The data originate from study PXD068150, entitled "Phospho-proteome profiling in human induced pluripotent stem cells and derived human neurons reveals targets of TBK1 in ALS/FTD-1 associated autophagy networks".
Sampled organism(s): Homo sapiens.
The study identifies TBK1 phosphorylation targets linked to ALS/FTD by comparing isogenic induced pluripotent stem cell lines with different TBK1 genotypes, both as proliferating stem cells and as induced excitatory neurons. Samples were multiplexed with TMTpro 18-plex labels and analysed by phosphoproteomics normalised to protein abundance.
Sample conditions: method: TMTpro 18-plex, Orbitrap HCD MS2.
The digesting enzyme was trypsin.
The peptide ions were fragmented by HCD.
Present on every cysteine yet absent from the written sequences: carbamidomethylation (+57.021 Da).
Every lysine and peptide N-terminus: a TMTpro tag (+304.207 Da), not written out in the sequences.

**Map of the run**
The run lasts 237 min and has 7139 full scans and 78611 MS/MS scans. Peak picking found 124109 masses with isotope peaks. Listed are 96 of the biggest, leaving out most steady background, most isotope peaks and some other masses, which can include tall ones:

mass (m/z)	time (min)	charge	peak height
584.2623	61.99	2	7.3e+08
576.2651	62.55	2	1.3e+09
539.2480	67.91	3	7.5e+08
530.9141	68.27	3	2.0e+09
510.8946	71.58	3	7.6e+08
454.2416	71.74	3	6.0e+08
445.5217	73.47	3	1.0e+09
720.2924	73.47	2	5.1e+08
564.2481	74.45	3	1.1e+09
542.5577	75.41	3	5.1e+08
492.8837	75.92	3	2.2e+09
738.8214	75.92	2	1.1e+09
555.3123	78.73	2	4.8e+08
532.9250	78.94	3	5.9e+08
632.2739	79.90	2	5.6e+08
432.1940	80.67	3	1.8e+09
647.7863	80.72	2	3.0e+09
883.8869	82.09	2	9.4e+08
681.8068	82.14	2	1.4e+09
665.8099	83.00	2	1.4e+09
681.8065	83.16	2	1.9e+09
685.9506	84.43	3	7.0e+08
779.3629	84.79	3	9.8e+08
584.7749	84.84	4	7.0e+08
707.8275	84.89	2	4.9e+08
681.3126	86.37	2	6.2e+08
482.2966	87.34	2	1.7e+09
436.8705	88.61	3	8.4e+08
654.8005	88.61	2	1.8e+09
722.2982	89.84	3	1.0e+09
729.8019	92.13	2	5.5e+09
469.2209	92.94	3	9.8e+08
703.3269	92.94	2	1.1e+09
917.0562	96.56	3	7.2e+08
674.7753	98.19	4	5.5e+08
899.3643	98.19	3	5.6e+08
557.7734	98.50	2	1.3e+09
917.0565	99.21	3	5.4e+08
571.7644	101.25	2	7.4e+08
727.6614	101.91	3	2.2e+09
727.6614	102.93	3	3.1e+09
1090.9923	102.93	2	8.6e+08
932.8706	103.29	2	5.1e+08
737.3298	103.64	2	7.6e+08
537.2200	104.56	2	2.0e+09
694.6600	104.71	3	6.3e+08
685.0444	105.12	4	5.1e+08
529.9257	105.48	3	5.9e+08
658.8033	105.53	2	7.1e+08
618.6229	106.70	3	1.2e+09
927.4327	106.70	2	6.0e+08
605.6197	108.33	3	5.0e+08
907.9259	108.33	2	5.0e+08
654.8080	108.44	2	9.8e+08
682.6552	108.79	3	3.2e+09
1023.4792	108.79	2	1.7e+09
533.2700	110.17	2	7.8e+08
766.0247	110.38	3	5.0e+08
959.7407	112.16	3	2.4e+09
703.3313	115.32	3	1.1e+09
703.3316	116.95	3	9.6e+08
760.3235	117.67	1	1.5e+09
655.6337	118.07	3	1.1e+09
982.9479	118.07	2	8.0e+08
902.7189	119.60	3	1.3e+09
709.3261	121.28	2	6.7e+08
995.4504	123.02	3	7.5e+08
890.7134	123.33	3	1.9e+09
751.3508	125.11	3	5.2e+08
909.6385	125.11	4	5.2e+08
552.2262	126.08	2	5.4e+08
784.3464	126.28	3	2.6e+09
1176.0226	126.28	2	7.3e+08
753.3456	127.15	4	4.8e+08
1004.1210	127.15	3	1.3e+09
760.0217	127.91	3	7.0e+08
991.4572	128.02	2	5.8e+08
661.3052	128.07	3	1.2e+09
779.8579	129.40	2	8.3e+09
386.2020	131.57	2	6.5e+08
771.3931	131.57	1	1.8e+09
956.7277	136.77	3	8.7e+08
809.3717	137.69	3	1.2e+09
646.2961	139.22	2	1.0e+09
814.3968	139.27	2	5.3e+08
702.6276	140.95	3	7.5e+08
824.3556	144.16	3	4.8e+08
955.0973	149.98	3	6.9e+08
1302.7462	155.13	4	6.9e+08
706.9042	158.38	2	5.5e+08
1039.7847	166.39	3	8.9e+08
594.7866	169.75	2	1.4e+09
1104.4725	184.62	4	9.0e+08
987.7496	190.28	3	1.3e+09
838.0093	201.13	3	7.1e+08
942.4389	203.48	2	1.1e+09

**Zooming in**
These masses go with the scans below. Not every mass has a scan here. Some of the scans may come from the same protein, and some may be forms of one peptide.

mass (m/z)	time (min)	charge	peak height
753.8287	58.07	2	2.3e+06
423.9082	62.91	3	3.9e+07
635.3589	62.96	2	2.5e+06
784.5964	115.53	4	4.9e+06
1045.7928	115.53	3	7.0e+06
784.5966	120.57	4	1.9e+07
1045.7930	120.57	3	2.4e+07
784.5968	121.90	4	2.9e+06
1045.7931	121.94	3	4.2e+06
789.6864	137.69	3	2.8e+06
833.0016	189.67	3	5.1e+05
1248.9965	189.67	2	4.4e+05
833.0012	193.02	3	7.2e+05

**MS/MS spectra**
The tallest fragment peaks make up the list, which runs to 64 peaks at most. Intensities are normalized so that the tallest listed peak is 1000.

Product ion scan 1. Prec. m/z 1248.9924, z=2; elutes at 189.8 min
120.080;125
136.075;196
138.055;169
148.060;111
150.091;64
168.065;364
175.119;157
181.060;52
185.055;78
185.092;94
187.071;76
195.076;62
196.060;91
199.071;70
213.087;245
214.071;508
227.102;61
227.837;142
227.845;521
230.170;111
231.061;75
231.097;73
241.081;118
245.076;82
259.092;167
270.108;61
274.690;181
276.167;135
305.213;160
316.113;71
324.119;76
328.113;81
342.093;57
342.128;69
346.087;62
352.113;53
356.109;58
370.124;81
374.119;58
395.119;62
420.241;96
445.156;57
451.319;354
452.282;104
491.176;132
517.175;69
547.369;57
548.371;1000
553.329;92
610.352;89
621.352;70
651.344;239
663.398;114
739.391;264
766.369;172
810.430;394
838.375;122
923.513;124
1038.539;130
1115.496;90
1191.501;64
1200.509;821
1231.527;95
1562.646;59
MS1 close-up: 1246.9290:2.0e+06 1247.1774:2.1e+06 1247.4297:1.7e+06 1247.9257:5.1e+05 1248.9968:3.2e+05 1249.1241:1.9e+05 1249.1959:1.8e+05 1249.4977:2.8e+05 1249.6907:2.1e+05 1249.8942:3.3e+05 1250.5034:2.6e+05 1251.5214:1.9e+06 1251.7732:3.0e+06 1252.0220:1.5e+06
Peaks accounted for: 175.119 [y1], 276.167 [y2], 651.344 [y5], 766.369 [y6], 1115.496 [y9], 420.241 [b1], 838.375 [b5], 120.080 [imm. F], 305.213 [cleaved tag]
Possible sequences:
1. DSESDFS[Phospho]DDFSDDFVETR - 70%
2. DSES[Phospho]DFSDDFSDDFVETR - 15%
The doubt is over which residue is modified.
Protein: Remodeling and spacing factor 1 (RSF1, Q96T23)

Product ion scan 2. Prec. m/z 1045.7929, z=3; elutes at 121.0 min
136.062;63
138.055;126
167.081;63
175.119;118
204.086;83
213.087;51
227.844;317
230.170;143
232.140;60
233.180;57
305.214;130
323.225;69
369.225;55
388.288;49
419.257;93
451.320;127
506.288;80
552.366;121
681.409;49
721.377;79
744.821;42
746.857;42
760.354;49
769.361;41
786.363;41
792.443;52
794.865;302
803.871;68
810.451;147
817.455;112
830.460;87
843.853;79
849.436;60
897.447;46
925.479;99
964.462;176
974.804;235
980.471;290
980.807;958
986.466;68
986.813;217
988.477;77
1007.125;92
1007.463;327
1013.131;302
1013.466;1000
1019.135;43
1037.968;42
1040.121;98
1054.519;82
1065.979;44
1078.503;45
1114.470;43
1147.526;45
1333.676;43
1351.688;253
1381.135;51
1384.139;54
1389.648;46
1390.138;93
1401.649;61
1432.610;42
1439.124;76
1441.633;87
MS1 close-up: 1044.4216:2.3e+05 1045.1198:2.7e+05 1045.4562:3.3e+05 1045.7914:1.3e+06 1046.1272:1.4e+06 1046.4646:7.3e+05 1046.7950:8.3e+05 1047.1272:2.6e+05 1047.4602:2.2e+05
Peaks accounted for: 451.320 [y1], 552.366 [y2], 681.409 [y3], 810.451 [y4], 925.479 [y5], 1054.519 [y6], 1351.688 [y9], 419.257 [b1], 506.288 [b2], 721.377 [b4], 849.436 [b5], 964.462 [b6], 1078.503 [b7], 744.821 [b10^2+], 792.443 [y4-18], 1333.676 [y9-18], 1147.526 [b8-98], 760.354 [b11-98^2+], 843.853 [b12-98^2+], 1114.470 [b17-98^2+], 1013.131 [precursor-98^3+], 1040.121 [precursor-17^3+], 305.214 [cleaved tag], 1013.466 [precursor-98^3+ isotope]
Possible sequences:
1. NSSQQDNS[Phospho]SRES[Phospho]PSLEDEETK - 55%
2. NSSQQDNSS[Phospho]RES[Phospho]PSLEDEETK - 40%
The doubt is over which residue is modified.
Protein: Remodeling and spacing factor 1 (RSF1, Q96T23)

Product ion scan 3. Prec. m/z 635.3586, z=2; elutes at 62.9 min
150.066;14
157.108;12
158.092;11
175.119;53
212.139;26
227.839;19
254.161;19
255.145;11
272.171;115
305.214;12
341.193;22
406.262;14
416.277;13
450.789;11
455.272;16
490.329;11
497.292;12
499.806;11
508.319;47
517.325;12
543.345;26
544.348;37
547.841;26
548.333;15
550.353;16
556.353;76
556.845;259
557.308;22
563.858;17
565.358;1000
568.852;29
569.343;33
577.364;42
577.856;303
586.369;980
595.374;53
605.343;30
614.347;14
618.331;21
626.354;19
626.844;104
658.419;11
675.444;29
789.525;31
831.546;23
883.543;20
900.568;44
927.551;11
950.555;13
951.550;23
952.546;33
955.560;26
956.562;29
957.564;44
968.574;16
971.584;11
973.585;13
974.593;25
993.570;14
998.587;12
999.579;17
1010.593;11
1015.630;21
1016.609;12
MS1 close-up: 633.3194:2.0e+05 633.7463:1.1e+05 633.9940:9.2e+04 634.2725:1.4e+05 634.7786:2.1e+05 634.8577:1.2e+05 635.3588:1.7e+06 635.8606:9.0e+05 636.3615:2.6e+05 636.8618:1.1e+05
Peaks accounted for: 175.119 [y1], 272.171 [y2], 406.262 [b1], 675.444 [b3], 831.546 [b4], 416.277 [b4^2+], 157.108 [y1-18], 158.092 [y1-17], 254.161 [y2-18], 255.145 [y2-17], 341.193 [y3-98], 497.292 [y4-98], 658.419 [b3-17], 900.568 [b5-98], 450.789 [b5-98^2+], 586.369 [precursor-98^2+], 626.354 [precursor-18^2+], 626.844 [precursor-17^2+], 305.214 [cleaved tag]
Possible sequences:
1. TLRRS[Phospho]PR - 99%
Protein: Remodeling and spacing factor 1 (RSF1, Q96T23)

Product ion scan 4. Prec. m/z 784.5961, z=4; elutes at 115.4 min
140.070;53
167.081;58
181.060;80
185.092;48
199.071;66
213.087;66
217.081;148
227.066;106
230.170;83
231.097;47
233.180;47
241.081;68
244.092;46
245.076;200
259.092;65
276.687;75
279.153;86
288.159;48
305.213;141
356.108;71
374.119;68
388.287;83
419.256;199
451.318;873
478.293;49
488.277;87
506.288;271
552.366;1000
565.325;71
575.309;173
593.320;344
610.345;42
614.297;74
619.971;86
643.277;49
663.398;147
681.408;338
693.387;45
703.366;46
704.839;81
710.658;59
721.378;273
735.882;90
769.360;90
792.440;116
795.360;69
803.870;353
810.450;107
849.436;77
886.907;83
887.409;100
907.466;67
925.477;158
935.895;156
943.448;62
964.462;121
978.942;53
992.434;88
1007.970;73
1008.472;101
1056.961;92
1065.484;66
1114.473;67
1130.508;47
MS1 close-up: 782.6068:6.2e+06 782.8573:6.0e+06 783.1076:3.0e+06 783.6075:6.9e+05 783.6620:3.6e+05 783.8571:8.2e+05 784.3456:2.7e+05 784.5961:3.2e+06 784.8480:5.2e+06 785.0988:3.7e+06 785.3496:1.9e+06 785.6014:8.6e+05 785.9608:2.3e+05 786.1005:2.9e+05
Peaks accounted for: 451.318 [y1], 552.366 [y2], 276.687 [y2^2+], 681.408 [y3], 810.450 [y4], 925.477 [y5], 419.256 [b1], 506.288 [b2], 593.320 [b3], 721.378 [b4], 849.436 [b5], 964.462 [b6], 704.839 [b10^2+], 769.360 [b11^2+], 663.398 [y3-18], 792.440 [y4-18], 907.466 [y5-18], 488.277 [b2-18], 575.309 [b3-18], 703.366 [b4-18], 803.870 [b12-98^2+], 935.895 [b14-98^2+], 992.434 [b15-98^2+], 1056.961 [b16-98^2+], 1114.473 [b17-98^2+], 478.293 [a2], 565.325 [a3], 693.387 [a4], 213.087 [int. ET-18], 217.081 [int. ED-28], 227.066 [int. ED-18], 231.097 [int. ET], 241.081 [int. EE-18], 244.092 [int. QD], 245.076 [int. ED], 259.092 [int. EE], 356.108 [int. EDE-18], 374.119 [int. EDE], 305.213 [cleaved tag]
Possible sequences:
1. NSSQQDNSSRES[Phospho]PS[Phospho]LEDEETK - 95%
Protein: Remodeling and spacing factor 1 (RSF1, Q96T23)

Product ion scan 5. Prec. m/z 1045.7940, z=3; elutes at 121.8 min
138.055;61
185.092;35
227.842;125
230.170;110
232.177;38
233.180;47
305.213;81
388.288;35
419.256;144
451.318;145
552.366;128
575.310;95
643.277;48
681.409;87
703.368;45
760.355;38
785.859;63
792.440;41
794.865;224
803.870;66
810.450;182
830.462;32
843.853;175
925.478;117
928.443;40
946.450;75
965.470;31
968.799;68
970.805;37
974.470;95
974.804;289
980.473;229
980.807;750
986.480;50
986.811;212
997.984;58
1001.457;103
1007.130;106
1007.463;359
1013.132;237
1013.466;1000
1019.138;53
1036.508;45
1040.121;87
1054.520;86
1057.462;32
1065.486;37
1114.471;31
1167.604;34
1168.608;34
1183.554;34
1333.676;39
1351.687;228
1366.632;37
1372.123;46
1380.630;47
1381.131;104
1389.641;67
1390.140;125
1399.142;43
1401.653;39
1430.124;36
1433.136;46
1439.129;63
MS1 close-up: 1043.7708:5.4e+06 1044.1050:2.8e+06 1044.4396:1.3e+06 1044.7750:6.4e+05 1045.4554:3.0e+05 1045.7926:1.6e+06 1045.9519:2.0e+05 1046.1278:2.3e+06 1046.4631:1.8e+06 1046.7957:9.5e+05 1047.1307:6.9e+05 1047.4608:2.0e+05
The same neutral mass as scan 4, in a different charge state, but 6 min later. A modification may sit on another residue here, which would move the fragments between the two sites. The peaks in common include that scan's b1, y1, y2, y3, y4 and y5.
Peaks accounted for: 451.318 [y1], 552.366 [y2], 681.409 [y3], 810.450 [y4], 925.478 [y5], 1054.520 [y6], 1167.604 [y7], 1351.687 [y9], 419.256 [b1], 792.440 [y4-18], 1036.508 [y6-18], 1333.676 [y9-18], 575.310 [b3-98], 703.368 [b4-98], 946.450 [b6-98], 760.355 [b11-98^2+], 843.853 [b12-98^2+], 1114.471 [b17-98^2+], 1013.132 [precursor-98^3+], 1040.121 [precursor-17^3+], 305.213 [cleaved tag], 1168.608 [y7 isotope]
Possible sequences:
1. NSS[Phospho]QQDNSSRES[Phospho]PSLEDEETK - 55%
2. NS[Phospho]SQQDNSSRES[Phospho]PSLEDEETK - 35%
The doubt is over which residue is modified.
Protein: Remodeling and spacing factor 1 (RSF1, Q96T23)

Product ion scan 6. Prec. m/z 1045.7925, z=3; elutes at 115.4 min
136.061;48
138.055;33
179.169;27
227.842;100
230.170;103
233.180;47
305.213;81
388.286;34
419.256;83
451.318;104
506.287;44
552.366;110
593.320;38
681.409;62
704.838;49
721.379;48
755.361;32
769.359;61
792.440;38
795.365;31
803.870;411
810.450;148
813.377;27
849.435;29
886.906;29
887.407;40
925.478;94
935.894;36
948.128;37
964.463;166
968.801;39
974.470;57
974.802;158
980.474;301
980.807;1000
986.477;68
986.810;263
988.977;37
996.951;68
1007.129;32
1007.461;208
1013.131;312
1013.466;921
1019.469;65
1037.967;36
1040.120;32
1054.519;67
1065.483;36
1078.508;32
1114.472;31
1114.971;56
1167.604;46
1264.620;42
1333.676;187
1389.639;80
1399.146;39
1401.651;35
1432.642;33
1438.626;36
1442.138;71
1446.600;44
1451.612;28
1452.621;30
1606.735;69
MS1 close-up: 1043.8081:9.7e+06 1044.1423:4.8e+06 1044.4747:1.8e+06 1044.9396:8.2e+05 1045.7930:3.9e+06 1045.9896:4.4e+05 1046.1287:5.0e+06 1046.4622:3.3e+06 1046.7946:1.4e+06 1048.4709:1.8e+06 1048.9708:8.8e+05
Same neutral mass as scan 4, in a different charge state and at about the same time. Shared peaks include scan 4's b6, b10^2+, b11^2+, y1, y2, y3, y4 and y5.
Peaks accounted for: 451.318 [y1], 552.366 [y2], 681.409 [y3], 810.450 [y4], 925.478 [y5], 1054.519 [y6], 1167.604 [y7], 419.256 [b1], 506.287 [b2], 593.320 [b3], 721.379 [b4], 849.435 [b5], 964.463 [b6], 1078.508 [b7], 704.838 [b10^2+], 769.359 [b11^2+], 792.440 [y4-18], 1333.676 [y9-98], 1606.735 [b12-98], 803.870 [b12-98^2+], 935.894 [b14-98^2+], 1114.472 [b17-98^2+], 1013.131 [precursor-98^3+], 1040.120 [precursor-17^3+], 305.213 [cleaved tag], 1013.466 [precursor-98^3+ isotope], 1114.971 [b17-98^2+ isotope]
Possible sequences:
1. NSSQQDNSSRES[Phospho]PS[Phospho]LEDEETK - 99%
Protein: Remodeling and spacing factor 1 (RSF1, Q96T23)

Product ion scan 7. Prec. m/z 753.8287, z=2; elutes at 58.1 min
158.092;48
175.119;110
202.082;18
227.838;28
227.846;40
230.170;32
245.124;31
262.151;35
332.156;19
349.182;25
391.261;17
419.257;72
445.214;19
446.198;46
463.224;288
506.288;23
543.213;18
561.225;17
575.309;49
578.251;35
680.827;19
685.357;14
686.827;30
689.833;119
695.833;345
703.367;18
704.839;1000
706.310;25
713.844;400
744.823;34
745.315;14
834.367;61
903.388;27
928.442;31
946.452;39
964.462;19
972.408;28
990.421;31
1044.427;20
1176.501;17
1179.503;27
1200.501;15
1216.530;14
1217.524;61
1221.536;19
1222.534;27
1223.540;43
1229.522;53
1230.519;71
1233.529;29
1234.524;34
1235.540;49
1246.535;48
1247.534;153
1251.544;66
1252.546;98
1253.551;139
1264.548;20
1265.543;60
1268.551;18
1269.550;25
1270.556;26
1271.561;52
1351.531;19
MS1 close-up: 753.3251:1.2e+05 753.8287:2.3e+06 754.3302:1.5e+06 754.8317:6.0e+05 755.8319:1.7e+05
Peaks accounted for: 175.119 [y1], 262.151 [y2], 349.182 [y3], 463.224 [y4], 578.251 [y5], 706.310 [y6], 834.367 [y7], 419.257 [b1], 506.288 [b2], 1044.427 [b6], 158.092 [y1-17], 245.124 [y2-17], 332.156 [y3-17], 445.214 [y4-18], 446.198 [y4-17], 561.225 [y5-17], 903.388 [y8-98], 990.421 [y9-98], 575.309 [b3-98], 703.367 [b4-98], 946.452 [b6-98], 391.261 [a1], 704.839 [precursor-98^2+], 744.823 [precursor-18^2+], 745.315 [precursor-17^2+], 202.082 [int. NS]
Possible sequences:
1. NSS[Phospho]QQDNSSR - 99%
Protein: Remodeling and spacing factor 1 (RSF1, Q96T23)

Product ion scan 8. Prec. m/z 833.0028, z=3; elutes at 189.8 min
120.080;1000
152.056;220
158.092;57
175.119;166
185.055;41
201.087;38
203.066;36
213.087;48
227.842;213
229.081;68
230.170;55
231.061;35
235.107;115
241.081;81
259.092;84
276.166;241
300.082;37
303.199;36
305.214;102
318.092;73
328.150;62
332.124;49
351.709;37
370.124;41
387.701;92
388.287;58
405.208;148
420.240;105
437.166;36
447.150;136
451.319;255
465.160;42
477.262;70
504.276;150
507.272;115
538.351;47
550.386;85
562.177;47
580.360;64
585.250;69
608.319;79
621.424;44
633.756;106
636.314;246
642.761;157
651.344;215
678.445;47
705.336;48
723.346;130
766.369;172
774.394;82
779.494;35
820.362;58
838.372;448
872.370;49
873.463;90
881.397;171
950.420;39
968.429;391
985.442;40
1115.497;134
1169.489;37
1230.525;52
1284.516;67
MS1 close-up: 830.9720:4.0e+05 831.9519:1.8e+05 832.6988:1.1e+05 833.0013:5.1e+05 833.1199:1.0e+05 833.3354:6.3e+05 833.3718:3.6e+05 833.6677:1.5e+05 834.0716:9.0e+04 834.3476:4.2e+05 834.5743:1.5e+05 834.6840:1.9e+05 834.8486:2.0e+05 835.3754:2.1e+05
Peaks accounted for: 175.119 [y1], 276.166 [y2], 405.208 [y3], 504.276 [y4], 651.344 [y5], 766.369 [y6], 881.397 [y7], 968.429 [y8], 1115.497 [y9], 1230.525 [y10], 420.240 [b1], 507.272 [b2], 636.314 [b3], 723.346 [b4], 838.372 [b5], 985.442 [b6], 158.092 [y1-17], 950.420 [y8-18], 705.336 [b4-18], 820.362 [b5-18], 1169.489 [b8-98], 1284.516 [b9-98], 608.319 [a3], 185.055 [int. SD-18], 203.066 [int. SD], 231.061 [int. DD], 235.107 [int. FS], 300.082 [int. SDD-18], 318.092 [int. SDD], 465.160 [int. DDFS], 120.080 [imm. F], 305.214 [cleaved tag]
Possible sequences:
1. DSESDFS[Phospho]DDFSDDFVETR - 99%
Protein: Remodeling and spacing factor 1 (RSF1, Q96T23)

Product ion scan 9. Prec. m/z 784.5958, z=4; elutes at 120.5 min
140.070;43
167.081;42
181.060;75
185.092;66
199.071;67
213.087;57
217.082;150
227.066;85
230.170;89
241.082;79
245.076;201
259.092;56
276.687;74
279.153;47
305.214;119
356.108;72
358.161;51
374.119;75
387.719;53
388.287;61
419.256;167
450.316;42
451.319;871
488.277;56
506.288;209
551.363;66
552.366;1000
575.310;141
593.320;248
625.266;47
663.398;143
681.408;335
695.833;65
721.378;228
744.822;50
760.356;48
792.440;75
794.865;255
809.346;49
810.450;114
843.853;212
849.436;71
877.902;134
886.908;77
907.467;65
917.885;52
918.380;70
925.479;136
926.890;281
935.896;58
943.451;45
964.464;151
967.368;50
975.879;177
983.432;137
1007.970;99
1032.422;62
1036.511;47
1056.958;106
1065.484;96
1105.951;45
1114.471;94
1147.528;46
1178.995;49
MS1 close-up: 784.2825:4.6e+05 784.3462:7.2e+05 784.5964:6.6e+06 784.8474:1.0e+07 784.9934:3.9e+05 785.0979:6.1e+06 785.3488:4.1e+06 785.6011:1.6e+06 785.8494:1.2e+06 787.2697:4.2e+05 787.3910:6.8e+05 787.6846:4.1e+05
Same precursor as scan 4, but 5 min later. A modification may sit on another residue here, which would move the fragments between the two sites. Shared peaks include scan 4's b5, b6, y1, y2, y2^2+, y3, y4 and y5.
Peaks accounted for: 451.319 [y1], 552.366 [y2], 276.687 [y2^2+], 681.408 [y3], 810.450 [y4], 925.479 [y5], 419.256 [b1], 506.288 [b2], 593.320 [b3], 721.378 [b4], 849.436 [b5], 964.464 [b6], 744.822 [b10^2+], 809.346 [b11^2+], 1105.951 [b16^2+], 663.398 [y3-18], 792.440 [y4-18], 907.467 [y5-18], 1036.511 [y6-18], 488.277 [b2-18], 575.310 [b3-18], 1147.528 [b8-98], 695.833 [b10-98^2+], 760.356 [b11-98^2+], 843.853 [b12-98^2+], 935.896 [b14-98^2+], 975.879 [b14-18^2+], 1032.422 [b15-18^2+], 1056.958 [b16-98^2+], 1114.471 [b17-98^2+], 1178.995 [b18-98^2+], 167.081 [int. PS-18], 185.092 [int. PS], 217.082 [int. ED-28], 227.066 [int. ED-18], 241.082 [int. EE-18], 245.076 [int. ED], 259.092 [int. EE], 356.108 [int. EDE-18], 358.161 [int. LED], 374.119 [int. EDE], 305.214 [cleaved tag]
Possible sequences:
1. NSSQQDNS[Phospho]SRES[Phospho]PSLEDEETK - 60%
2. NSSQQDNSS[Phospho]RES[Phospho]PSLEDEETK - 35%
The doubt is over which residue is modified.
Protein: Remodeling and spacing factor 1 (RSF1, Q96T23)

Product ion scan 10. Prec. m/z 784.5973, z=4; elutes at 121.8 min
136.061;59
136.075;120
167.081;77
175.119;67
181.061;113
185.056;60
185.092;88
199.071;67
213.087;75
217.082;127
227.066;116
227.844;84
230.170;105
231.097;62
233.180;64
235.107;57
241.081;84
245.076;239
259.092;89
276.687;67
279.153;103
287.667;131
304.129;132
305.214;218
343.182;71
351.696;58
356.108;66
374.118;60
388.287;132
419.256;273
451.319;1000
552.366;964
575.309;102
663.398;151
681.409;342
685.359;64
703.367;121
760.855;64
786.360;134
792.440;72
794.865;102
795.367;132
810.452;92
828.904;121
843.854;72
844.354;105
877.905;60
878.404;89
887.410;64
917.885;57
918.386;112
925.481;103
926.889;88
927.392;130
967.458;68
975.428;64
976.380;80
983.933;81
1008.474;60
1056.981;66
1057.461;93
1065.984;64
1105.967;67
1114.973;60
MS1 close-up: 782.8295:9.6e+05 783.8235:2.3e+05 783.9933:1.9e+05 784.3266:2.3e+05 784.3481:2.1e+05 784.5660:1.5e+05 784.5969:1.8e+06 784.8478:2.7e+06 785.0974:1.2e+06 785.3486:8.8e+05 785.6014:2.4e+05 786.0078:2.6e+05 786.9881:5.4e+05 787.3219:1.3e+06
Peaks accounted for: 451.319 [y1], 552.366 [y2], 276.687 [y2^2+], 681.409 [y3], 810.452 [y4], 925.481 [y5], 419.256 [b1], 663.398 [y3-18], 792.440 [y4-18], 575.309 [b3-98], 703.367 [b4-98], 843.854 [b12-98^2+], 976.380 [b14-17^2+], 167.081 [int. PS-18], 185.092 [int. PS], 213.087 [int. ET-18], 217.082 [int. ED-28], 227.066 [int. ED-18], 231.097 [int. ET], 241.081 [int. EE-18], 245.076 [int. ED], 259.092 [int. EE], 356.108 [int. EDE-18], 374.118 [int. EDE], 305.214 [cleaved tag], 844.354 [b12-98^2+ isotope]
Possible sequences:
1. NSS[Phospho]QQDNSSRES[Phospho]PSLEDEETK - 25%
2. NS[Phospho]SQQDNSSRES[Phospho]PSLEDEETK - 20%
3. NSSQQDNS[Phospho]SRES[Phospho]PSLEDEETK - 5%
4. NSSQQDNSS[Phospho]RES[Phospho]PSLEDEETK - 5%
The doubt is over which residue is modified.
Protein: Remodeling and spacing factor 1 (RSF1, Q96T23), if the peptide is right

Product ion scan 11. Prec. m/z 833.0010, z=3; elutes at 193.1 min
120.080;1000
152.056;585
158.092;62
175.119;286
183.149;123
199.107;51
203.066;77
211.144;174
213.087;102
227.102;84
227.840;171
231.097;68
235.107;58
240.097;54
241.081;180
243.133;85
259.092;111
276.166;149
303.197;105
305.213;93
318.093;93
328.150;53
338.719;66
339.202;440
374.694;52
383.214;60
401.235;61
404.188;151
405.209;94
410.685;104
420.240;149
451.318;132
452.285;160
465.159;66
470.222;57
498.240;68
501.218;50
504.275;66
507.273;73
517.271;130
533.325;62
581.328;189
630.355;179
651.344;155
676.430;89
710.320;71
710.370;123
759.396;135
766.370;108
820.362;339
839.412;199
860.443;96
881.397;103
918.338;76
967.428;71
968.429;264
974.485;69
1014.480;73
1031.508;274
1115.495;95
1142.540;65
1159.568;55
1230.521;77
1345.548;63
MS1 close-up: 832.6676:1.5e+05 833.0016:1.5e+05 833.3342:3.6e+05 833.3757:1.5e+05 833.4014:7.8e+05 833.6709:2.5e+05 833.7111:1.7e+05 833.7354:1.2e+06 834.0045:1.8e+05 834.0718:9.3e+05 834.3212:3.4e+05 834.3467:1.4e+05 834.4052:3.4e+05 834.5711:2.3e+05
The same precursor as scan 8, but 3 min later. A modification may sit on another residue here, which would move the fragments between the two sites. Recurring here: that scan's y3, y4, y5, y6, y7, y8, y9 and y10.
Peaks accounted for: 175.119 [y1], 276.166 [y2], 405.209 [y3], 504.275 [y4], 651.344 [y5], 766.370 [y6], 881.397 [y7], 968.429 [y8], 1115.495 [y9], 1230.521 [y10], 1345.548 [y11], 420.240 [b1], 507.273 [b2], 918.338 [b5], 158.092 [y1-17], 820.362 [b5-98], 967.428 [b6-98], 318.093 [int. SDD], 465.159 [int. DFSD], 120.080 [imm. F], 305.213 [cleaved tag]
Possible sequences:
1. DSES[Phospho]DFSDDFSDDFVETR - 90%
2. DS[Phospho]ESDFSDDFSDDFVETR - 5%
The doubt is over which residue is modified.
Protein: Remodeling and spacing factor 1 (RSF1, Q96T23)

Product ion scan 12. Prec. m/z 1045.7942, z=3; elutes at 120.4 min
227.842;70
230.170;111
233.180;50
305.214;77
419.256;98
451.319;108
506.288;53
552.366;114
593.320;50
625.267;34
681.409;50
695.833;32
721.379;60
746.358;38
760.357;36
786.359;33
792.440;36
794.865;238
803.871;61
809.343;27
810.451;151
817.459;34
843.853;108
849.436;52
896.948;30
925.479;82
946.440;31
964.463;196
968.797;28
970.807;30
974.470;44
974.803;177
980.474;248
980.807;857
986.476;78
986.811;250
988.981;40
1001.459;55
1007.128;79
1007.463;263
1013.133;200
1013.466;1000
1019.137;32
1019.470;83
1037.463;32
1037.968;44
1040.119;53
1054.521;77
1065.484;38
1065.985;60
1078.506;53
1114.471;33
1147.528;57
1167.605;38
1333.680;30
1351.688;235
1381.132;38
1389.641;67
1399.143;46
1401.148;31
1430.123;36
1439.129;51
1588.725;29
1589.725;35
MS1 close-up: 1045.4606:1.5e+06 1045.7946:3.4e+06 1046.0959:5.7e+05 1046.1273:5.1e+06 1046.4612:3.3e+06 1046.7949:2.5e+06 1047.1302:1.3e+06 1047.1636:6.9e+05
Same precursor as scan 6, but 5 min later. A modification may sit on another residue here, which would move the fragments between the two sites. Shared peaks include that scan's b7, y1, y2, y3, y4, y5, y6 and y7.
Peaks accounted for: 451.319 [y1], 552.366 [y2], 681.409 [y3], 810.451 [y4], 925.479 [y5], 1054.521 [y6], 1167.605 [y7], 1351.688 [y9], 419.256 [b1], 506.288 [b2], 593.320 [b3], 721.379 [b4], 849.436 [b5], 964.463 [b6], 1078.506 [b7], 809.343 [b11^2+], 792.440 [y4-18], 1333.680 [y9-18], 896.948 [y13-98^2+], 1037.463 [y15-98^2+], 1147.528 [b8-98], 695.833 [b10-98^2+], 760.357 [b11-98^2+], 843.853 [b12-98^2+], 1114.471 [b17-98^2+], 1013.133 [precursor-98^3+], 1040.119 [precursor-17^3+], 305.214 [cleaved tag], 1037.968 [y15-98^2+ isotope]
Possible sequences:
1. NSSQQDNS[Phospho]SRES[Phospho]PSLEDEETK - 85%
2. NSSQQDNSS[Phospho]RES[Phospho]PSLEDEETK - 10%
The doubt is over which residue is modified.
Protein: Remodeling and spacing factor 1 (RSF1, Q96T23)

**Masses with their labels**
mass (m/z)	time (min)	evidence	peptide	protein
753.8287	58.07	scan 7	NSS[Phospho]QQDNSSR	RSF1
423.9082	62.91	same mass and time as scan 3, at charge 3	TLRRS[Phospho]PR	RSF1
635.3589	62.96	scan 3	TLRRS[Phospho]PR	RSF1
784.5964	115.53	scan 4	NSSQQDNSSRES[Phospho]PS[Phospho]LEDEETK	RSF1
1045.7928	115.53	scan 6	NSSQQDNSSRES[Phospho]PS[Phospho]LEDEETK	RSF1
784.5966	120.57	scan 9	NSSQQDNS[Phospho]SRES[Phospho]PSLEDEETK (site uncertain)	RSF1
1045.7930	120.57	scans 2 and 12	NSSQQDNS[Phospho]SRES[Phospho]PSLEDEETK (site uncertain)	RSF1
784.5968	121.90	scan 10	NSS[Phospho]QQDNSSRES[Phospho]PSLEDEETK (only a guess)	RSF1, if the peptide is right
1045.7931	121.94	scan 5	NSS[Phospho]QQDNSSRES[Phospho]PSLEDEETK (site uncertain)	RSF1
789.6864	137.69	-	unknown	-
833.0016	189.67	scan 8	DSESDFS[Phospho]DDFSDDFVETR	RSF1
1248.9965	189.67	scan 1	DSESDFS[Phospho]DDFSDDFVETR (site uncertain)	RSF1
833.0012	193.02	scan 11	DSES[Phospho]DFSDDFSDDFVETR (site uncertain)	RSF1

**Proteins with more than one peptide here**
- Scans 1, 2, 3, 4, 5, 6, 7, 8, 9, 11 and 12: 4 peptides of Remodeling and spacing factor 1 (RSF1, Q96T23). These scans cover residues 216-236, 774-780 and 1186-1203 of its 1441 residues. Scan 10 may belong here too.